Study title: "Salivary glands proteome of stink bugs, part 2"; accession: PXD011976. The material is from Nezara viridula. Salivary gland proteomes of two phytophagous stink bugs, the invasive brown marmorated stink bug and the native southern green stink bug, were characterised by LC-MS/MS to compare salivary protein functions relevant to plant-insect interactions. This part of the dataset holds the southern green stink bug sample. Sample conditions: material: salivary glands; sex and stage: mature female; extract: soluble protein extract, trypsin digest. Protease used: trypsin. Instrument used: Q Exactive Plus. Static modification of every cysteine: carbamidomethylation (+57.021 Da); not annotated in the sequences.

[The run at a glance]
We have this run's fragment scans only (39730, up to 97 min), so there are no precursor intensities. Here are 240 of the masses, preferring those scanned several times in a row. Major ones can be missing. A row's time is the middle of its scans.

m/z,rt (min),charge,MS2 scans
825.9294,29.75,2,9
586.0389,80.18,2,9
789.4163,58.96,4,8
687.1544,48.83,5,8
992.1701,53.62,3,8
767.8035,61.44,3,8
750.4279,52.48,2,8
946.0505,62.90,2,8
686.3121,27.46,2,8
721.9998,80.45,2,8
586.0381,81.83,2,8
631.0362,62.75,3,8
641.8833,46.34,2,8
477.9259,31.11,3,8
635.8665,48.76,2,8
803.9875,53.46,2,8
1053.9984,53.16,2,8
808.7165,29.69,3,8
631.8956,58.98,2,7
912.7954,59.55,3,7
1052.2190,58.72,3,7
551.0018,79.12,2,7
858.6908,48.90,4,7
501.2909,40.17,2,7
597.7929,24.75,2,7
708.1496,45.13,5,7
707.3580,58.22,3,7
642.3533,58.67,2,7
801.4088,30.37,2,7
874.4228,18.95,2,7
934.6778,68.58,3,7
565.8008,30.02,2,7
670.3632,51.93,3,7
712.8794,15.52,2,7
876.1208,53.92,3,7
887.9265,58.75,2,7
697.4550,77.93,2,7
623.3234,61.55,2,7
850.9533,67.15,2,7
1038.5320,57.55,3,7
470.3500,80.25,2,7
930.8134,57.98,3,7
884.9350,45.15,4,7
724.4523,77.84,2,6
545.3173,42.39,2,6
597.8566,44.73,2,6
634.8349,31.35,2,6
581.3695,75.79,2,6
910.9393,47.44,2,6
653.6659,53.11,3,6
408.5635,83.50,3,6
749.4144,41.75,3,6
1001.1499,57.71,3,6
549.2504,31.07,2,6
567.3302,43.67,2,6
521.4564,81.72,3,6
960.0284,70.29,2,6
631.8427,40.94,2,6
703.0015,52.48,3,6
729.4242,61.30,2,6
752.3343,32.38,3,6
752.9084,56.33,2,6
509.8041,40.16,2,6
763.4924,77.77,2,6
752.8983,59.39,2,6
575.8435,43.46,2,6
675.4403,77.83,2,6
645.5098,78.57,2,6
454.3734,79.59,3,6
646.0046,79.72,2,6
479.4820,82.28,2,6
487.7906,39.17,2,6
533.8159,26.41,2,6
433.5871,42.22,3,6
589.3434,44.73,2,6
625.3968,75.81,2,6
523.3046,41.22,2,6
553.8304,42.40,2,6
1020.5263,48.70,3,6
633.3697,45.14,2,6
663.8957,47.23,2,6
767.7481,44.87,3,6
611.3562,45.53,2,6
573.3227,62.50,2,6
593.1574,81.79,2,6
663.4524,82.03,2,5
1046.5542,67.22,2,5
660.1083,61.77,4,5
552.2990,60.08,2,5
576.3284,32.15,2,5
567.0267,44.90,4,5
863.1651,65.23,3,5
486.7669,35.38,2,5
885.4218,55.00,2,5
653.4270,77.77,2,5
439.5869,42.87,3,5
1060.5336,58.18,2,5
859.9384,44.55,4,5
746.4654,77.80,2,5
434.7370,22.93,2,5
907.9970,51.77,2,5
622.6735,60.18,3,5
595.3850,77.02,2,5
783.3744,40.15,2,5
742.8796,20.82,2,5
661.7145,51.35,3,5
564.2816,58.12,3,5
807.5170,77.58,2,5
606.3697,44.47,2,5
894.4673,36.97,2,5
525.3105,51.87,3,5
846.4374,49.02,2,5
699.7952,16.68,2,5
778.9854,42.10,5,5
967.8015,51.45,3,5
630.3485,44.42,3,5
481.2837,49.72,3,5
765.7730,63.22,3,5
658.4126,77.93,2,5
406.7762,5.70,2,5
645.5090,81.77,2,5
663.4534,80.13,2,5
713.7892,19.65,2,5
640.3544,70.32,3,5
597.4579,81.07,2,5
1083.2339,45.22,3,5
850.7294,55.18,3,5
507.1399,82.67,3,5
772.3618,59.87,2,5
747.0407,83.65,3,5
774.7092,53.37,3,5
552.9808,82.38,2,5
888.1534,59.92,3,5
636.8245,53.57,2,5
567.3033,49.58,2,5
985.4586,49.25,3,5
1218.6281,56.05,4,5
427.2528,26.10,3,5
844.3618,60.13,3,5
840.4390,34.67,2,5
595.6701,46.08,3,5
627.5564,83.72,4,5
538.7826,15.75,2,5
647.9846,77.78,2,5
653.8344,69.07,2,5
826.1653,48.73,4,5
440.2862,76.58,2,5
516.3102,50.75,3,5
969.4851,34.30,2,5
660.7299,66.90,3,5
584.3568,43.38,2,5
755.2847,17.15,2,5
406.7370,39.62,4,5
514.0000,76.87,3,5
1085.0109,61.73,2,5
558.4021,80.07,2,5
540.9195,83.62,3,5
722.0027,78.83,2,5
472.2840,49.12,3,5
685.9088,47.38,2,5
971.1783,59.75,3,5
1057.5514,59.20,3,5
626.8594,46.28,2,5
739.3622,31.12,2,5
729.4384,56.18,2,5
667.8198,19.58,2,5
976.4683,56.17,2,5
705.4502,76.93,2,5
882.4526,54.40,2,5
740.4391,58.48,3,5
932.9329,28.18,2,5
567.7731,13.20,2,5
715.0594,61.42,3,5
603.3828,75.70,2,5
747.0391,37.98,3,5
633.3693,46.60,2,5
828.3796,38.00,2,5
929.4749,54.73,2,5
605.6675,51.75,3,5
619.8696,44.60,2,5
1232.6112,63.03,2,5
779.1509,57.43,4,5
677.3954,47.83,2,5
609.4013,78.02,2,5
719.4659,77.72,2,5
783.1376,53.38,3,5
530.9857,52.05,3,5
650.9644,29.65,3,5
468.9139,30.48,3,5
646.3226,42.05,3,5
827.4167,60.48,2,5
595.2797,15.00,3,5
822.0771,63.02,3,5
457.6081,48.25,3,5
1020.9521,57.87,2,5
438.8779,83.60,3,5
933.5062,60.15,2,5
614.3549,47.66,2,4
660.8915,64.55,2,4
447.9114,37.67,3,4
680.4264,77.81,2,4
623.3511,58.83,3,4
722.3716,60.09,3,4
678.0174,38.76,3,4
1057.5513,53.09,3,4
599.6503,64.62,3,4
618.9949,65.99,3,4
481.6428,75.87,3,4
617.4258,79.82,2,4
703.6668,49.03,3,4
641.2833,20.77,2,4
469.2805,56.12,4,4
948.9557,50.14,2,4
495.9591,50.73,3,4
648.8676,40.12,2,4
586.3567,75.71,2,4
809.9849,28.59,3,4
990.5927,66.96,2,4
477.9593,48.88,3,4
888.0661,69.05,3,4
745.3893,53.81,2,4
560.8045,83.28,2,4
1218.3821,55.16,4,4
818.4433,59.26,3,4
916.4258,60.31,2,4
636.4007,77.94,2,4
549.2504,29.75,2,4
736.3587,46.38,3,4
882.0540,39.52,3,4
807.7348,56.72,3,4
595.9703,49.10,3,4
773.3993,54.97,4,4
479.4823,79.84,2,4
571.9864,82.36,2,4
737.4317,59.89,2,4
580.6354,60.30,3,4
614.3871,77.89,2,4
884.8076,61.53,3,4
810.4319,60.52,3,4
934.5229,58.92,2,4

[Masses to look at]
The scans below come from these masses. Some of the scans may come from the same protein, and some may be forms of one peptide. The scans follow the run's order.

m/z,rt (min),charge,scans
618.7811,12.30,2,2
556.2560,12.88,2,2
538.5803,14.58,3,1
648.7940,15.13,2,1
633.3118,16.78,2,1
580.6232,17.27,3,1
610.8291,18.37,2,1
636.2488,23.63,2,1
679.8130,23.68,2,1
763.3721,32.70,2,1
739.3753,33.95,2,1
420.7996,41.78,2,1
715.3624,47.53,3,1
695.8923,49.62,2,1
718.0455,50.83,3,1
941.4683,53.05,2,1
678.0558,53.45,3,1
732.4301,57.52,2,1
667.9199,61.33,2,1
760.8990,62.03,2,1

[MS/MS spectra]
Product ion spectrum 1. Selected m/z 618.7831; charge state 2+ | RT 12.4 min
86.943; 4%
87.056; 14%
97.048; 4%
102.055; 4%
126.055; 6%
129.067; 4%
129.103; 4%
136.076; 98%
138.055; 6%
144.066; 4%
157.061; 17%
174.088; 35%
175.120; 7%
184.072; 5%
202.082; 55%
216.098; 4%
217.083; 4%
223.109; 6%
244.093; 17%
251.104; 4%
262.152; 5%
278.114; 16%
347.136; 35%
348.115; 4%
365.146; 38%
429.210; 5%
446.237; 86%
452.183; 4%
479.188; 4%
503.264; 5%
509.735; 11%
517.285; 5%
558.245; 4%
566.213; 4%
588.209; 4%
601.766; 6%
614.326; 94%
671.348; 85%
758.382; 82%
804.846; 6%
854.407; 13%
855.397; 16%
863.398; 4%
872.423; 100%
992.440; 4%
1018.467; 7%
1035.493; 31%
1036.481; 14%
Peak assignments: y1 +R = 175.120; y2 +S = 262.152; y4 +PS = 446.237; y6 +PA = 614.326; y7 +G = 671.348; y8 +S = 758.382; y9 +N = 872.423; y10 +Y = 1035.493; b2 +NS = 202.082; b3 +Y = 365.146; b4 +N = 479.188; y4-17 = 429.210; y9-18 = 854.407; y9-17 = 855.397; y10-17 = 1018.467; y10-17^2 = 509.735; b2-18 = 184.072; b3-18 = 347.136; b3-17 = 348.115; a1 = 87.056; a2 = 174.088; internal SY-28 = 223.109; internal SY = 251.104; internal YN = 278.114; imm(Y) = 136.076
First choice: NSYNSGPAPSSR
Match confidence: 99%
From: RNA helicase (NEZAVI_LOCUS8224, A0A9P0HB49)

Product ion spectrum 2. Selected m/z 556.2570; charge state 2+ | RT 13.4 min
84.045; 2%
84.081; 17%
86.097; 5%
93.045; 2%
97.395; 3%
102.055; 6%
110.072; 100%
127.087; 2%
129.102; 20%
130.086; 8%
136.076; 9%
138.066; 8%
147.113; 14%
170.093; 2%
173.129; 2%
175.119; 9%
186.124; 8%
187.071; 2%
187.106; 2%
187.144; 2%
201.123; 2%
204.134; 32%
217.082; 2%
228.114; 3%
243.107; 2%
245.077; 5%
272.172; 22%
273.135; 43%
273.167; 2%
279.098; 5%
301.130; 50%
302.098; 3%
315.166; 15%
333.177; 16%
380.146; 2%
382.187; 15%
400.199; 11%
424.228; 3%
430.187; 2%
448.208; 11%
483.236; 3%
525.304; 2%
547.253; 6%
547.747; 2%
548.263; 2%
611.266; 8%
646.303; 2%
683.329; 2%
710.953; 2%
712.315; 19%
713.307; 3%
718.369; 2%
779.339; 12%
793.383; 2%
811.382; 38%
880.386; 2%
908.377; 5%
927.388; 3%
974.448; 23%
Peak assignments: y1 +K = 147.113; y2 +G = 204.134; y3 +E = 333.177; y4 +D = 448.208; y5 +Y = 611.266; y6 +T = 712.315; y7 +V = 811.382; y8 +Y = 974.448; b2 +HY = 301.130; b3 +V = 400.199; b6 +TYD = 779.339; b7 +E = 908.377; y1-18 = 129.102; y1-17 = 130.086; y2-18 = 186.124; y2-17 = 187.106; y3-18 = 315.166; y7-18 = 793.383; b3-18 = 382.187; b4-18 = 483.236; b5-18 = 646.303; a2 = 273.135; a7 = 880.386; prec-18^2 = 547.253; prec-17^2 = 547.747; internal VT-28 = 173.129; internal EG = 187.071; internal VT = 201.123; internal DE-28 = 217.082; internal DE = 245.077; internal YD = 279.098; internal DEG = 302.098; internal TYD = 380.146; imm(E-18) = 84.045; imm(K-17) = 84.081; imm(E) = 102.055; imm(H) = 110.072; imm(Y) = 136.076
First choice: HYVTYDEGK
Match confidence: 99%
From: Neuropeptide (NEZAVI_LOCUS5611, A0A9P0H4Y8)

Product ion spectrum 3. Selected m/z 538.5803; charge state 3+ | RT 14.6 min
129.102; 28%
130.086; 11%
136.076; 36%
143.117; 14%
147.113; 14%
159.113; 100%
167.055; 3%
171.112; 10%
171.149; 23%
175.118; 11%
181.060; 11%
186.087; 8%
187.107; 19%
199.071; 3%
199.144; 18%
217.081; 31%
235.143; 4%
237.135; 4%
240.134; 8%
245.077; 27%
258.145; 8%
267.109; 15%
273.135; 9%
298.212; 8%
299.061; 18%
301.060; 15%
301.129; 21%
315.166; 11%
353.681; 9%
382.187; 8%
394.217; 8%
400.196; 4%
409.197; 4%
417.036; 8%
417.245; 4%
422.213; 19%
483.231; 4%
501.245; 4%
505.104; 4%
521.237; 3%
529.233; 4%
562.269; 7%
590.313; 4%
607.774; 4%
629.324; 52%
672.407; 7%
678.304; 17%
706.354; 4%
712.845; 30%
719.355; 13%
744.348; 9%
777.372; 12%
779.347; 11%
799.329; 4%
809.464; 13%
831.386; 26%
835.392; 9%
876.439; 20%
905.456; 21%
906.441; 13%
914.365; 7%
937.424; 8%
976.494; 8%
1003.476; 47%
Relative to scan 2, this peptide measures about 502.22 Da heavier. The peaks in common include scan 2's b2, b3 and y1. Moved by the same mass: that scan's y2 to 706.354 (y6 here), y3 to 835.392 (y7 here).
Peak assignments: y1 +K = 147.113; y4 +DMQ = 521.237; y6 +GK = 706.354; y6^2 = 353.681; y7 +E = 835.392; y10^2 +TYD = 607.774; b2 +HY = 301.129; b3 +V = 400.196; b4 +T = 501.245; y1-18 = 129.102; y1-17 = 130.086; y2-17 = 258.145; y7-18^2 = 409.197; b3-18 = 382.187; b4-18 = 483.231; a2 = 273.135; imm(Y) = 136.076
First choice: HYVTYDEGKDMQK
Match confidence: 99%
From: Neuropeptide (NEZAVI_LOCUS5611, A0A9P0H4Y8)

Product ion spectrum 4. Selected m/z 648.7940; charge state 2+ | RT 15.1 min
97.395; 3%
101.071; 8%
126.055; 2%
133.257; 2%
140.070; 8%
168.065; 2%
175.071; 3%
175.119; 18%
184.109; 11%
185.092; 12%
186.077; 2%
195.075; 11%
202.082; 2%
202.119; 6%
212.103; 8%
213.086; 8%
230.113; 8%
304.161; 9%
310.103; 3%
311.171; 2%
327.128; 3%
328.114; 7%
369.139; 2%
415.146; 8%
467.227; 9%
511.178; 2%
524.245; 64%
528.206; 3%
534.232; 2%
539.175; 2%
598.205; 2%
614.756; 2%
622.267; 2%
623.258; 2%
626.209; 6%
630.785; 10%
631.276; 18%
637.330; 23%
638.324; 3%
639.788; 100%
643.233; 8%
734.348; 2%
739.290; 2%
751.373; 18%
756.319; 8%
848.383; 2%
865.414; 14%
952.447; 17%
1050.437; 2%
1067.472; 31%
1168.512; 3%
Peak assignments: y1 +R = 175.119; y2 +E = 304.161; y3 +Y = 467.227; y4 +G = 524.245; y5 +L = 637.330; y6 +N = 751.373; y7 +N = 865.414; y8 +S = 952.447; y9 +D = 1067.472; y10 +T = 1168.512; b2 +QT = 230.113; y6-17 = 734.348; y7-17 = 848.383; b2-18 = 212.103; b2-17 = 213.086; b3-18 = 327.128; b3-17 = 328.114; b4-17 = 415.146; b5-18 = 528.206; b6-17 = 643.233; b7-17 = 756.319; a1 = 101.071; a2 = 202.119; prec-18^2 = 639.788; internal SN = 202.082
First choice: QTDSNNLGYER
Match confidence: 99%
From: RNA helicase (NEZAVI_LOCUS8224, A0A9P0HB49)

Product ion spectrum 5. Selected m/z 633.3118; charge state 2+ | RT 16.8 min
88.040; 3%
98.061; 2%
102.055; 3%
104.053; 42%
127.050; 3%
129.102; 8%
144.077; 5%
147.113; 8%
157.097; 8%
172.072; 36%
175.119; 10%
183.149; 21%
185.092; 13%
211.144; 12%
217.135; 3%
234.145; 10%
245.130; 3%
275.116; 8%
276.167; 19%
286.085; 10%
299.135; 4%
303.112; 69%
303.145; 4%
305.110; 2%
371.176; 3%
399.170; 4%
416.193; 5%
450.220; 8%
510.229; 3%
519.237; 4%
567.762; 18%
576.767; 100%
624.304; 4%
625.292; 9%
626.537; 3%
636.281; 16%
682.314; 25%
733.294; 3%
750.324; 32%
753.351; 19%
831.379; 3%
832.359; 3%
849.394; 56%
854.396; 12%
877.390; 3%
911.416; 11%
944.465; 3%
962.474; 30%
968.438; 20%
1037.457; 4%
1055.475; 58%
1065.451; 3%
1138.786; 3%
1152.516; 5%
Peak assignments: y1 +R = 175.119; y2 +T = 276.167; y5 +GYE = 625.292; y6 +G = 682.314; y7 +A = 753.351; y8 +T = 854.396; y9 +G = 911.416; y10 +G = 968.438; y11 +S = 1055.475; y12 +P = 1152.516; y12^2 = 576.767; b2 +LP = 211.144; y11-18 = 1037.457; y11-18^2 = 519.237; y12-18^2 = 567.762; a2 = 183.149; prec-18^2 = 624.304; internal PS-28 = 157.097; internal PS = 185.092; internal PSGG = 299.135; imm(E) = 102.055
First choice: LPSGGTAGGYETR
Match confidence: 99%
From: RNA helicase (NEZAVI_LOCUS8224, A0A9P0HB49)

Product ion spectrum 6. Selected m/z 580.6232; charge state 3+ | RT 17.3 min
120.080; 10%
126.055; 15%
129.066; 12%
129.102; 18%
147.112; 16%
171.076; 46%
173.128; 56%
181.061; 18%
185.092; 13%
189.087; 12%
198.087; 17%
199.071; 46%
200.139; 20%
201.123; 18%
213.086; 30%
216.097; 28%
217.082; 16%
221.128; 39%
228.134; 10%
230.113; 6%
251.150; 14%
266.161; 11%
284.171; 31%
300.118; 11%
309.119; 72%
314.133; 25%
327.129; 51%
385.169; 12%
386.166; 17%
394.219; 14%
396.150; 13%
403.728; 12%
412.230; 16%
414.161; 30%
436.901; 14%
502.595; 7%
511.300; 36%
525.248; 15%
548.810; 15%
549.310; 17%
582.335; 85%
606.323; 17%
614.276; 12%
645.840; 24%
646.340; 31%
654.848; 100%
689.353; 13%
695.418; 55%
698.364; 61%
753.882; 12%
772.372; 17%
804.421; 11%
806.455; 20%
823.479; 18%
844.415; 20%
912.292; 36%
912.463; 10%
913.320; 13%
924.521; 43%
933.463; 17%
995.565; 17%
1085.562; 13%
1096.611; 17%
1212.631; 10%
Peak assignments: y1 +K = 147.112; y2 +H = 284.171; y3 +Q = 412.230; y4 +V = 511.300; y5 +A = 582.335; y6 +I = 695.418; y7 +Q = 823.479; y8 +T = 924.521; y9 +A = 995.565; y10 +T = 1096.611; y10^2 = 548.810; y11^2 +D = 606.323; y12^2 +P = 654.848; y13^2 +S = 698.364; b2 +ES = 217.082; y1-18 = 129.102; y2-18 = 266.161; y3-18 = 394.219; y7-17 = 806.455; y7-17^2 = 403.728; y12-18^2 = 645.840; y12-17^2 = 646.340; y13-18^2 = 689.353; y14-17^2 = 753.882; b2-18 = 199.071; b3-18 = 327.129; b4-18 = 414.161; a2 = 189.087; internal SP = 185.092; internal SQ-18 = 198.087; internal VQ-28 = 200.139; internal PD = 213.086; internal SQ = 216.097; internal VQ = 228.134; internal TQ = 230.113; internal SPD = 300.118; internal PDT = 314.133; internal PDTA = 385.169; internal PDTATQ = 614.276; y10^2 iso1 = 549.310
First choice: ESQSPDTATQIAVQHK
Match confidence: 99%
From: Importin N-terminal domain-containing protein (NEZAVI_LOCUS4972, A0A9P0H4T0)

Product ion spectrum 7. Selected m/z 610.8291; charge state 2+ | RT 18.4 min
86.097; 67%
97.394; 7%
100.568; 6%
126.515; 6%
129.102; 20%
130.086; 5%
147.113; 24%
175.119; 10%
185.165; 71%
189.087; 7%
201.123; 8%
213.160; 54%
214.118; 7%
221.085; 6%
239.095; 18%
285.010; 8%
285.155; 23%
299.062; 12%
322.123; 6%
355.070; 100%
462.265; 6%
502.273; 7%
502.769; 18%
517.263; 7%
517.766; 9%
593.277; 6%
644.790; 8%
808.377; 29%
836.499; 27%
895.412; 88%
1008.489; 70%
Peak assignments: y1 +R = 175.119; y4 +STV = 462.265; y8 = 808.377; y9 +S = 895.412; y10 +I = 1008.489; b2 +VI = 213.160; a2 = 185.165; internal ST = 189.087; internal IS = 201.123; imm(L/I) = 86.097
First choice: VIISGSSDSTVR
Match confidence: 90%
From: F-box/WD repeat-containing protein 1A (NEZAVI_LOCUS9917, A0A9P0HEX3)

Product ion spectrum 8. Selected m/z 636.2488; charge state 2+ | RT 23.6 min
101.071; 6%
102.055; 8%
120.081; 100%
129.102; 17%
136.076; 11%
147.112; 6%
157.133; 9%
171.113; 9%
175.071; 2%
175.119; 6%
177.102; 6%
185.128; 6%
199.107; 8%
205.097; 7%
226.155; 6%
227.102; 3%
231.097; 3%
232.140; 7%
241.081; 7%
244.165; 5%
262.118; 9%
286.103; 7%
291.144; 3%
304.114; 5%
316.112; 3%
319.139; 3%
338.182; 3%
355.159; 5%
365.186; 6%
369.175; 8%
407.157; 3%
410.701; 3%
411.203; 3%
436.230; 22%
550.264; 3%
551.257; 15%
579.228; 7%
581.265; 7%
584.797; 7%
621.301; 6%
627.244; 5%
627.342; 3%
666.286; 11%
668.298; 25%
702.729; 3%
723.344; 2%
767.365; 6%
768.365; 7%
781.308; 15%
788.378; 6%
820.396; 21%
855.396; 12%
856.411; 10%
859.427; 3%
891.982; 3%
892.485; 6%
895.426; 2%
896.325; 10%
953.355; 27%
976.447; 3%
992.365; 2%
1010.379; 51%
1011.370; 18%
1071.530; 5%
Peak assignments: y1 +R = 175.119; y2 +G = 232.140; y4 +GF = 436.230; y5 +D = 551.257; y6 +D = 666.286; y7 +D = 781.308; y9 +GD = 953.355; y10 +G = 1010.379; y11^2 +F = 579.228; b3 +GGF = 262.118; b4 +G = 319.139; y10-18 = 992.365; a4 = 291.144; prec-18^2 = 627.244; internal GF-28 = 177.102; internal GF = 205.097; imm(F) = 120.081
First choice: GGFGGDDDDGFGR
Match confidence: 99%
From: RNA helicase (NEZAVI_LOCUS8224, A0A9P0HB49)
Probable second peptide in the scan: EEGVSFAGQSMK (2+), giving y1 = 147.112; b3 = 316.112; y3 = 365.186; y5 = 550.264; y6 = 621.301; y7 = 768.365; y8 = 855.396

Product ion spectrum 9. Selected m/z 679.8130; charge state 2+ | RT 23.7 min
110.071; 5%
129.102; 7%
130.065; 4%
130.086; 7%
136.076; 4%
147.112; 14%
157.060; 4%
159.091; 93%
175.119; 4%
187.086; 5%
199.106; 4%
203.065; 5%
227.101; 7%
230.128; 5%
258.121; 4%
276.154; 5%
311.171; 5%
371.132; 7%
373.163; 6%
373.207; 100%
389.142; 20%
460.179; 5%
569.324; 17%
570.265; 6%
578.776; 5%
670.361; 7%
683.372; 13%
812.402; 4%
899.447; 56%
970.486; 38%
Peak assignments: y1 +K = 147.112; y2 +E = 276.154; y3 +P = 373.207; y5 +PV = 569.324; y6 +N = 683.372; y7 +E = 812.402; y8 +S = 899.447; y9 +A = 970.486; y10^2 +W = 578.776; b2 +SD = 203.065; b3 +W = 389.142; b4 +A = 460.179; y1-18 = 129.102; y1-17 = 130.086; y10-17^2 = 570.265; b3-18 = 371.132; internal PE-28 = 199.106; internal PE = 227.101; internal WA-28 = 230.128; internal WA = 258.121; internal NPV = 311.171; imm(W) = 159.091
First choice: SDWASENPVPEK
Match confidence: 99%
From: RNA helicase (NEZAVI_LOCUS8224, A0A9P0HB49)

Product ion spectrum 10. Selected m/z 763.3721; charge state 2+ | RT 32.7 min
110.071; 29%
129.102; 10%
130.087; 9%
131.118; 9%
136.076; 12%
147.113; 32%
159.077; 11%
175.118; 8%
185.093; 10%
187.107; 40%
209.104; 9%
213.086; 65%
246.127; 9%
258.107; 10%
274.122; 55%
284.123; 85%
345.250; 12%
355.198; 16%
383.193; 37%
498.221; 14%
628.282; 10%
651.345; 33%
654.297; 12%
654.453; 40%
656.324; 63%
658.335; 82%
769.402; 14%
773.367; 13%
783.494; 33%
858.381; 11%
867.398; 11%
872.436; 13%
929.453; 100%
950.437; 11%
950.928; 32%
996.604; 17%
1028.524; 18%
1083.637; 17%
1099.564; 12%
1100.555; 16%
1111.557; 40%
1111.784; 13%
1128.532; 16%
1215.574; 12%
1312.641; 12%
Peak assignments: y1 +K = 147.113; y6 = 658.335; y7 +D = 773.367; y8 +V = 872.436; y9 +G = 929.453; y10 +V = 1028.524; y11 +A = 1099.564; y13^2 +PD = 656.324; b5 = 498.221; y1-18 = 129.102; y1-17 = 130.087; a2 = 187.107; internal PDA = 284.123; internal VPDA = 383.193
First choice: DVPDAVGVDPDDLAK
Match confidence: 99%
From: Protein phosphatase inhibitor 2 (NEZAVI_LOCUS3277, A0A9P0ECK3)

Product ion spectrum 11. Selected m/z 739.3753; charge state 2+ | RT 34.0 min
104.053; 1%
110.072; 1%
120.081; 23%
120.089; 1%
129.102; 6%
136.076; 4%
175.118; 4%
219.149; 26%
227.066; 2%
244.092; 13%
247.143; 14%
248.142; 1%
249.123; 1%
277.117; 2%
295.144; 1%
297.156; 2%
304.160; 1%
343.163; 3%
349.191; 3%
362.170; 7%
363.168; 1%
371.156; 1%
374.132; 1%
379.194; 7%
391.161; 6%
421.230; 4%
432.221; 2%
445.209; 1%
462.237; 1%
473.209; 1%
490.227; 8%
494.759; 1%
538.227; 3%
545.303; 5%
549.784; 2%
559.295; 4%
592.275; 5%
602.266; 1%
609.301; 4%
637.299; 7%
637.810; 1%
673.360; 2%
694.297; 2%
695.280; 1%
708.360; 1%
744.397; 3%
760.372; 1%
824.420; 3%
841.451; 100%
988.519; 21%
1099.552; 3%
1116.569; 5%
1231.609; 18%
Peak assignments: y1 +R = 175.118; y2 +E = 304.160; y3 +Q = 432.221; y4 +L = 545.303; y5 +Q = 673.360; y6 +A = 744.397; y7 +P = 841.451; y7^2 = 421.230; y8 +F = 988.519; y8^2 = 494.759; y9 +Q = 1116.569; y10 +D = 1231.609; b2 +FV = 247.143; b3 +D = 362.170; b4 +Q = 490.227; b5 +F = 637.299; y7-17 = 824.420; y9-17 = 1099.552; y9-18^2 = 549.784; a2 = 219.149; a5 = 609.301; internal DQ = 244.092; internal PAQ = 297.156; internal VDQ = 343.163; internal DQF = 391.161; imm(F) = 120.081
First choice: FVDQFPAQLQER
Match confidence: 99%
From: Importin N-terminal domain-containing protein (NEZAVI_LOCUS4972, A0A9P0H4T0)

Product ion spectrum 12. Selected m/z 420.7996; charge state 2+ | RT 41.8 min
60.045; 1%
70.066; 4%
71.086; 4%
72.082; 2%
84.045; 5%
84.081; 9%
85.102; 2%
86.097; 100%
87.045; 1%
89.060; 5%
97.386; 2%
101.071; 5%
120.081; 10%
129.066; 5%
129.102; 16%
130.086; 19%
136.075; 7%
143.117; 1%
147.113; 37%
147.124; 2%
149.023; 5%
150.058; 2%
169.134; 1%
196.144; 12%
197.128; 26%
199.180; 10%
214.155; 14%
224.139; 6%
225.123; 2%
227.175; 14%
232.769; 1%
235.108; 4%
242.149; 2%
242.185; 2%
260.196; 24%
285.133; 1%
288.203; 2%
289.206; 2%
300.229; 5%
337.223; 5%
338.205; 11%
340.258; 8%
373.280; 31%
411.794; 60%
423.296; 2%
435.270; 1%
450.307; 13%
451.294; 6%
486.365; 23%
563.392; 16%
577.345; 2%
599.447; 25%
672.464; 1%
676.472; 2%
Peak assignments: y1 +K = 147.113; y2 +L = 260.196; y3 +L = 373.280; y4 +L = 486.365; y5 +L = 599.447; y5^2 = 300.229; b2 +QI = 242.149; y1-18 = 129.102; y1-17 = 130.086; y2-18 = 242.185; b2-18 = 224.139; b2-17 = 225.123; b3-18 = 337.223; b3-17 = 338.205; b4-18 = 450.307; b4-17 = 451.294; b5-18 = 563.392; b6-18 = 676.472; a1 = 101.071; a2 = 214.155; prec-18^2 = 411.794; internal IL-28 = 199.180; internal IL = 227.175; internal ILL = 340.258; imm(Q-17) = 84.045; imm(K-17) = 84.081; imm(L/I) = 86.097
First choice: QILLLLK
Match confidence: 95%
From: Importin N-terminal domain-containing protein (NEZAVI_LOCUS4972, A0A9P0H4T0)

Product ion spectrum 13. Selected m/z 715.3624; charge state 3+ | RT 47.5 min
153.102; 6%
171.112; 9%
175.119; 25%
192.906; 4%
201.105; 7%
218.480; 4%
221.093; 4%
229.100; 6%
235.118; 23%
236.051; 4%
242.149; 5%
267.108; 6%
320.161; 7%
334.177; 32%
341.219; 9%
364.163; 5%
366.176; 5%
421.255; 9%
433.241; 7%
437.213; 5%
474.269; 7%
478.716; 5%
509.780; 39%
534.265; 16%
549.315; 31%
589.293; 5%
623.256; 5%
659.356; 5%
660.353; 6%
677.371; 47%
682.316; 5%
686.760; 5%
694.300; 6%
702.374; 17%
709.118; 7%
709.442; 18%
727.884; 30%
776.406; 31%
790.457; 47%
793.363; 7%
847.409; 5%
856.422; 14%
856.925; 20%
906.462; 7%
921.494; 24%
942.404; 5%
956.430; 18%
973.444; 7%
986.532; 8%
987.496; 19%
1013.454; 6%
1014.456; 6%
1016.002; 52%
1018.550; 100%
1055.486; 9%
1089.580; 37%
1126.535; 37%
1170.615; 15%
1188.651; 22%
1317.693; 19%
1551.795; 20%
Peak assignments: y1 +R = 175.119; y3 +FV = 421.255; y4 +Q = 549.315; y5 +Q = 677.371; y6 +L = 790.457; y7 +M = 921.494; y8 +P = 1018.550; y8^2 = 509.780; y9 +A = 1089.580; y10 +V = 1188.651; y11 +E = 1317.693; y11^2 = 659.356; y12^2 +H = 727.884; y13 +P = 1551.795; y13^2 = 776.406; y14^2 +C = 856.422; y16^2 +YV = 987.496; y17^2 +G = 1016.002; b2 +LG = 171.112; b3 +Y = 334.177; b4 +V = 433.241; b8 = 956.430; b8^2 = 478.716; b9 +V = 1055.486; b10 +A = 1126.535; y5-17 = 660.353; y14-18^2 = 847.409; b2-18 = 153.102; internal PM-28 = 201.105; internal GY = 221.093; internal PM = 229.100; internal PH = 235.118; internal LQ = 242.149; internal HE = 267.108; internal GYV = 320.161; internal PHE = 364.163; internal HEV = 366.176; internal HEVA = 437.213; internal PHEVA = 534.265; y14^2 iso1 = 856.925
First choice: LGYVCPHEVAPMLQQFVR
Match confidence: 99%
From: Importin N-terminal domain-containing protein (NEZAVI_LOCUS4972, A0A9P0H4T0)

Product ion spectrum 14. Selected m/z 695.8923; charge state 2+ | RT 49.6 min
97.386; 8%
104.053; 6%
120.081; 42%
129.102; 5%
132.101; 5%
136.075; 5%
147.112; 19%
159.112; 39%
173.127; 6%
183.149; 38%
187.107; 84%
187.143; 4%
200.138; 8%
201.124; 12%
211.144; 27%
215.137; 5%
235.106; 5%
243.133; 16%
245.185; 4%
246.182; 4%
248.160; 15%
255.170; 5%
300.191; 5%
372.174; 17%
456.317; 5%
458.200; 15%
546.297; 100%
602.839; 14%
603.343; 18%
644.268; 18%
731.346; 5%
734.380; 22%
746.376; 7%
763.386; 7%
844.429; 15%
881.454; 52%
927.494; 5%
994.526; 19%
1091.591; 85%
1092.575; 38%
Peak assignments: y1 +K = 147.112; y2 +T = 248.160; y6 = 734.380; y7 +F = 881.454; y8 +L = 994.526; y9 +P = 1091.591; y9^2 = 546.297; y10^2 +L = 602.839; b2 +SV = 187.107; b3 +L = 300.191; y1-18 = 129.102; a2 = 159.112; internal LP-28 = 183.149; internal IT-28 = 187.143; internal LP = 211.144; internal IT = 215.137; imm(F) = 120.081; y10^2 iso1 = 603.343
First choice: SVLPLFCNVITK
Match confidence: 99%
From: Presequence protease, mitochondrial (NEZAVI_LOCUS12329, A0A9P0HKP2)

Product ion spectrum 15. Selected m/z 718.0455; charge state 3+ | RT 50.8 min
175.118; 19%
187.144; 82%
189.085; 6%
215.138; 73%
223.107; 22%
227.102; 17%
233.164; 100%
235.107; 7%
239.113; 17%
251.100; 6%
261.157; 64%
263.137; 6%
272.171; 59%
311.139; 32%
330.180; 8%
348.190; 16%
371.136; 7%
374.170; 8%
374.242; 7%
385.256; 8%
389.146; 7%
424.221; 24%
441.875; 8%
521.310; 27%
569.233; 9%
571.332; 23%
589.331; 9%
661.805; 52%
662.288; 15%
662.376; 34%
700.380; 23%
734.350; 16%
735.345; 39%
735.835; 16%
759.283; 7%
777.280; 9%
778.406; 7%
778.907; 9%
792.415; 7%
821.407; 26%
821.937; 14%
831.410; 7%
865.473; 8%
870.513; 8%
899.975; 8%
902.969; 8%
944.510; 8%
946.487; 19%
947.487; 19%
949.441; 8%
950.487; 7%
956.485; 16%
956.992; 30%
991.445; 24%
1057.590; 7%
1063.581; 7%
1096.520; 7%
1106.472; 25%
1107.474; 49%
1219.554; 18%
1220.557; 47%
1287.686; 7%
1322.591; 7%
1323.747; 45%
Peak assignments: y3 +INK = 374.242; y4 +F = 521.310; y7 +HLV = 870.513; y11 = 1323.747; y11^2 = 662.376; y15^2 = 902.969; b2 +IF = 261.157; b3 +S = 348.190; b16^2 = 946.487; b3-18 = 330.180; a2 = 233.164
First choice: IFSYGNFPLQDHLVFINK
Match confidence: 90%
From: Presequence protease, mitochondrial (NEZAVI_LOCUS12329, A0A9P0HKP2)

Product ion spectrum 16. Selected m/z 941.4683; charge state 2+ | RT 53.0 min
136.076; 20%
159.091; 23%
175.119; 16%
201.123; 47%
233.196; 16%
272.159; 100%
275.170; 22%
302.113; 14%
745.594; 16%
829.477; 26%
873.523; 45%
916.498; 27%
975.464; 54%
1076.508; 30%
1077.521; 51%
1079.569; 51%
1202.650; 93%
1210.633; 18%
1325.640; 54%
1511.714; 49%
Peak assignments: y1 +R = 175.119; y7 = 829.477; y8 +S = 916.498; y9 +Y = 1079.569; y11 +DM = 1325.640; y12 +W = 1511.714; b2 +SI = 201.123; b3 +A = 272.159; internal WD = 302.113; imm(Y) = 136.076; imm(W) = 159.091
First choice: SIAVWDMYSPTEITLR
Match confidence: 90%
From: F-box/WD repeat-containing protein 1A (NEZAVI_LOCUS9917, A0A9P0HEX3)

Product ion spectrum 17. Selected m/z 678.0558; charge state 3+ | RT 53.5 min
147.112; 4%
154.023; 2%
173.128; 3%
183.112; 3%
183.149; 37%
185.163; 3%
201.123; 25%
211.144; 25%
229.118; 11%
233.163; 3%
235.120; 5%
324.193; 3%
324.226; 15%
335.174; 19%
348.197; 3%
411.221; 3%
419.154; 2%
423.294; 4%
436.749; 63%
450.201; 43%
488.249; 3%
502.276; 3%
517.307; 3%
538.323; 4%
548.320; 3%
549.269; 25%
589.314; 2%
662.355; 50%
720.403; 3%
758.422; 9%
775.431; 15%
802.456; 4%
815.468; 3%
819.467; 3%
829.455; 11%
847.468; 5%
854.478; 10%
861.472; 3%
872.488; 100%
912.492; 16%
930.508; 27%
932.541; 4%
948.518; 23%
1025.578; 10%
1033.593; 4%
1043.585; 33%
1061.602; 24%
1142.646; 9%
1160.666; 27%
Peak assignments: y1 +K = 147.112; y3 +GM = 335.174; y4 +N(deam) = 450.201; y5 +V = 549.269; y6 +L = 662.355; y7 +I = 775.431; y8 +P = 872.488; y8^2 = 436.749; y15^2 = 802.456; b2 +EV = 229.118; b8 = 847.468; b9 +T = 948.518; b10 +L = 1061.602; b11 +V = 1160.666; b3-18 = 324.193; b4-18 = 411.221; b7-18 = 758.422; b8-18 = 829.455; b9-18 = 930.508; b10-18 = 1043.585; b11-18 = 1142.646; a2 = 201.123; a8 = 819.467; internal PI-28 = 183.149; internal PI = 211.144; internal PH = 235.120; internal PIL = 324.226; internal LVPI = 423.294; internal PILVN(deam) = 538.323
First choice: EVLSPHLATLVPILVN(deam)GMK
Match confidence: 99%
From: Importin N-terminal domain-containing protein (NEZAVI_LOCUS4972, A0A9P0H4T0)

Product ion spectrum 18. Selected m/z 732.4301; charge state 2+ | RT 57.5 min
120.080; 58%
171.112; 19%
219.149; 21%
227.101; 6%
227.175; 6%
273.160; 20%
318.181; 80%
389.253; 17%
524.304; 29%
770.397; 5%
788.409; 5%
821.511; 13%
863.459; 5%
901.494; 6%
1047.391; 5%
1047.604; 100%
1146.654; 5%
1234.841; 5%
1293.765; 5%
Peak assignments: y7 = 821.511; y9 +PE = 1047.604; y9^2 = 524.304; b2 +VA = 171.112; b3 +F = 318.181; internal PE = 227.101; internal LI = 227.175; imm(F) = 120.080
First choice: VAFVPEFSLTLIK
Match confidence: 90%
From: Presequence protease, mitochondrial (NEZAVI_LOCUS12329, A0A9P0HKP2)

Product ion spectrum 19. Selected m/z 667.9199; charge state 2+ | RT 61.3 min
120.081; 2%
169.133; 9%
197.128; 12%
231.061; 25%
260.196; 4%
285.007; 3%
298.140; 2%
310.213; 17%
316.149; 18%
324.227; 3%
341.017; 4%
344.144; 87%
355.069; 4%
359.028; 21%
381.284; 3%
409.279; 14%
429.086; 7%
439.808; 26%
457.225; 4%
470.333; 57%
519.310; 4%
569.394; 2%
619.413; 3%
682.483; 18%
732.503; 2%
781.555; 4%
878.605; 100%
Peak assignments: y2 +LK = 260.196; y4 +PI = 470.333; y5 +V = 569.394; y6 +L = 682.483; y7 +V = 781.555; y8 +P = 878.605; y8^2 = 439.808; b2 +DD = 231.061; b3 +L = 344.144; b4 +L = 457.225; a3 = 316.149; internal PV-28 = 169.133; internal PV = 197.128; internal LPV = 310.213; internal LLP = 324.227; internal PVLV = 409.279; internal PVLVPI = 619.413
First choice: DDLLPVLVPILK
Match confidence: 99%
From: Importin N-terminal domain-containing protein (NEZAVI_LOCUS4972, A0A9P0H4T0)

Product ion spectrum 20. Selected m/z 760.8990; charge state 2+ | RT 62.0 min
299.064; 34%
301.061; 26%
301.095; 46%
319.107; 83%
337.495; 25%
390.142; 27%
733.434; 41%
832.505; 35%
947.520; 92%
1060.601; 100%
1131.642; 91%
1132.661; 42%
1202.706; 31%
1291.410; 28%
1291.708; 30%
Peak assignments: y6 = 733.434; y7 +V = 832.505; y8 +D = 947.520; y9 +L = 1060.601; y10 +A = 1131.642; y11 +A = 1202.706; b3 +CSA = 319.107; b4 +A = 390.142; b3-18 = 301.095
First choice: CSAAALDVLANIFR
Match confidence: 90%
From: Importin N-terminal domain-containing protein (NEZAVI_LOCUS4972, A0A9P0H4T0)

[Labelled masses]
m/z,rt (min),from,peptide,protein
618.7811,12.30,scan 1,NSYNSGPAPSSR,RNA helicase (A0A9P0HB49)
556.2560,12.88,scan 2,HYVTYDEGK,Neuropeptide (A0A9P0H4Y8)
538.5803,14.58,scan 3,HYVTYDEGKDMQK,Neuropeptide (A0A9P0H4Y8)
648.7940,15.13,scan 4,QTDSNNLGYER,RNA helicase (A0A9P0HB49)
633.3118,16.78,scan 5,LPSGGTAGGYETR,RNA helicase (A0A9P0HB49)
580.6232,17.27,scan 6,ESQSPDTATQIAVQHK,Importin N-terminal domain-containing protein (A0A9P0H4T0)
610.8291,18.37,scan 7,VIISGSSDSTVR,F-box/WD repeat-containing protein 1A (A0A9P0HEX3)
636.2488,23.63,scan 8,GGFGGDDDDGFGR,RNA helicase (A0A9P0HB49)
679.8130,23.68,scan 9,SDWASENPVPEK,RNA helicase (A0A9P0HB49)
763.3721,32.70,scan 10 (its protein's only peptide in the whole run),DVPDAVGVDPDDLAK,Protein phosphatase inhibitor 2 (A0A9P0ECK3) (rests on one peptide)
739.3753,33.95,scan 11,FVDQFPAQLQER,Importin N-terminal domain-containing protein (A0A9P0H4T0)
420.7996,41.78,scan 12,QILLLLK,Importin N-terminal domain-containing protein (A0A9P0H4T0)
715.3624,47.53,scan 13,LGYVCPHEVAPMLQQFVR,Importin N-terminal domain-containing protein (A0A9P0H4T0)
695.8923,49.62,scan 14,SVLPLFCNVITK,"Presequence protease, mitochondrial (A0A9P0HKP2)"
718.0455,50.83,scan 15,IFSYGNFPLQDHLVFINK,"Presequence protease, mitochondrial (A0A9P0HKP2)"
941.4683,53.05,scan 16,SIAVWDMYSPTEITLR,F-box/WD repeat-containing protein 1A (A0A9P0HEX3)
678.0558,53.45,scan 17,EVLSPHLATLVPILVN(deam)GMK,Importin N-terminal domain-containing protein (A0A9P0H4T0)
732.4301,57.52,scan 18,VAFVPEFSLTLIK,"Presequence protease, mitochondrial (A0A9P0HKP2)"
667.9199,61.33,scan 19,DDLLPVLVPILK,Importin N-terminal domain-containing protein (A0A9P0H4T0)
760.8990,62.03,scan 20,CSAAALDVLANIFR,Importin N-terminal domain-containing protein (A0A9P0H4T0)

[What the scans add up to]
- Scans 1, 4, 5, 8 and 9: 5 peptides of RNA helicase (NEZAVI_LOCUS8224, A0A9P0HB49). These scans cover residues 704-716, 786-797, 805-828 and 834-845 of its 964 residues.
- Scans 2 and 3: 2 peptides of Neuropeptide (NEZAVI_LOCUS5611, A0A9P0H4Y8). These scans cover residues 79-91 of its 228 residues.
- Scans 6, 11, 12, 13, 17, 19 and 20: 7 peptides of Importin N-terminal domain-containing protein (NEZAVI_LOCUS4972, A0A9P0H4T0). These scans cover residues 14-36, 291-309, 382-407, 783-800 and 877-888 of its 895 residues.
- Scans 7 and 16: 2 peptides of F-box/WD repeat-containing protein 1A (NEZAVI_LOCUS9917, A0A9P0HEX3). These scans cover residues 265-276 and 314-329 of its 511 residues.
- Scans 14, 15 and 18: 3 peptides of Presequence protease, mitochondrial (NEZAVI_LOCUS12329, A0A9P0HKP2). These scans cover residues 46-58, 257-274 and 607-618 of its 1011 residues.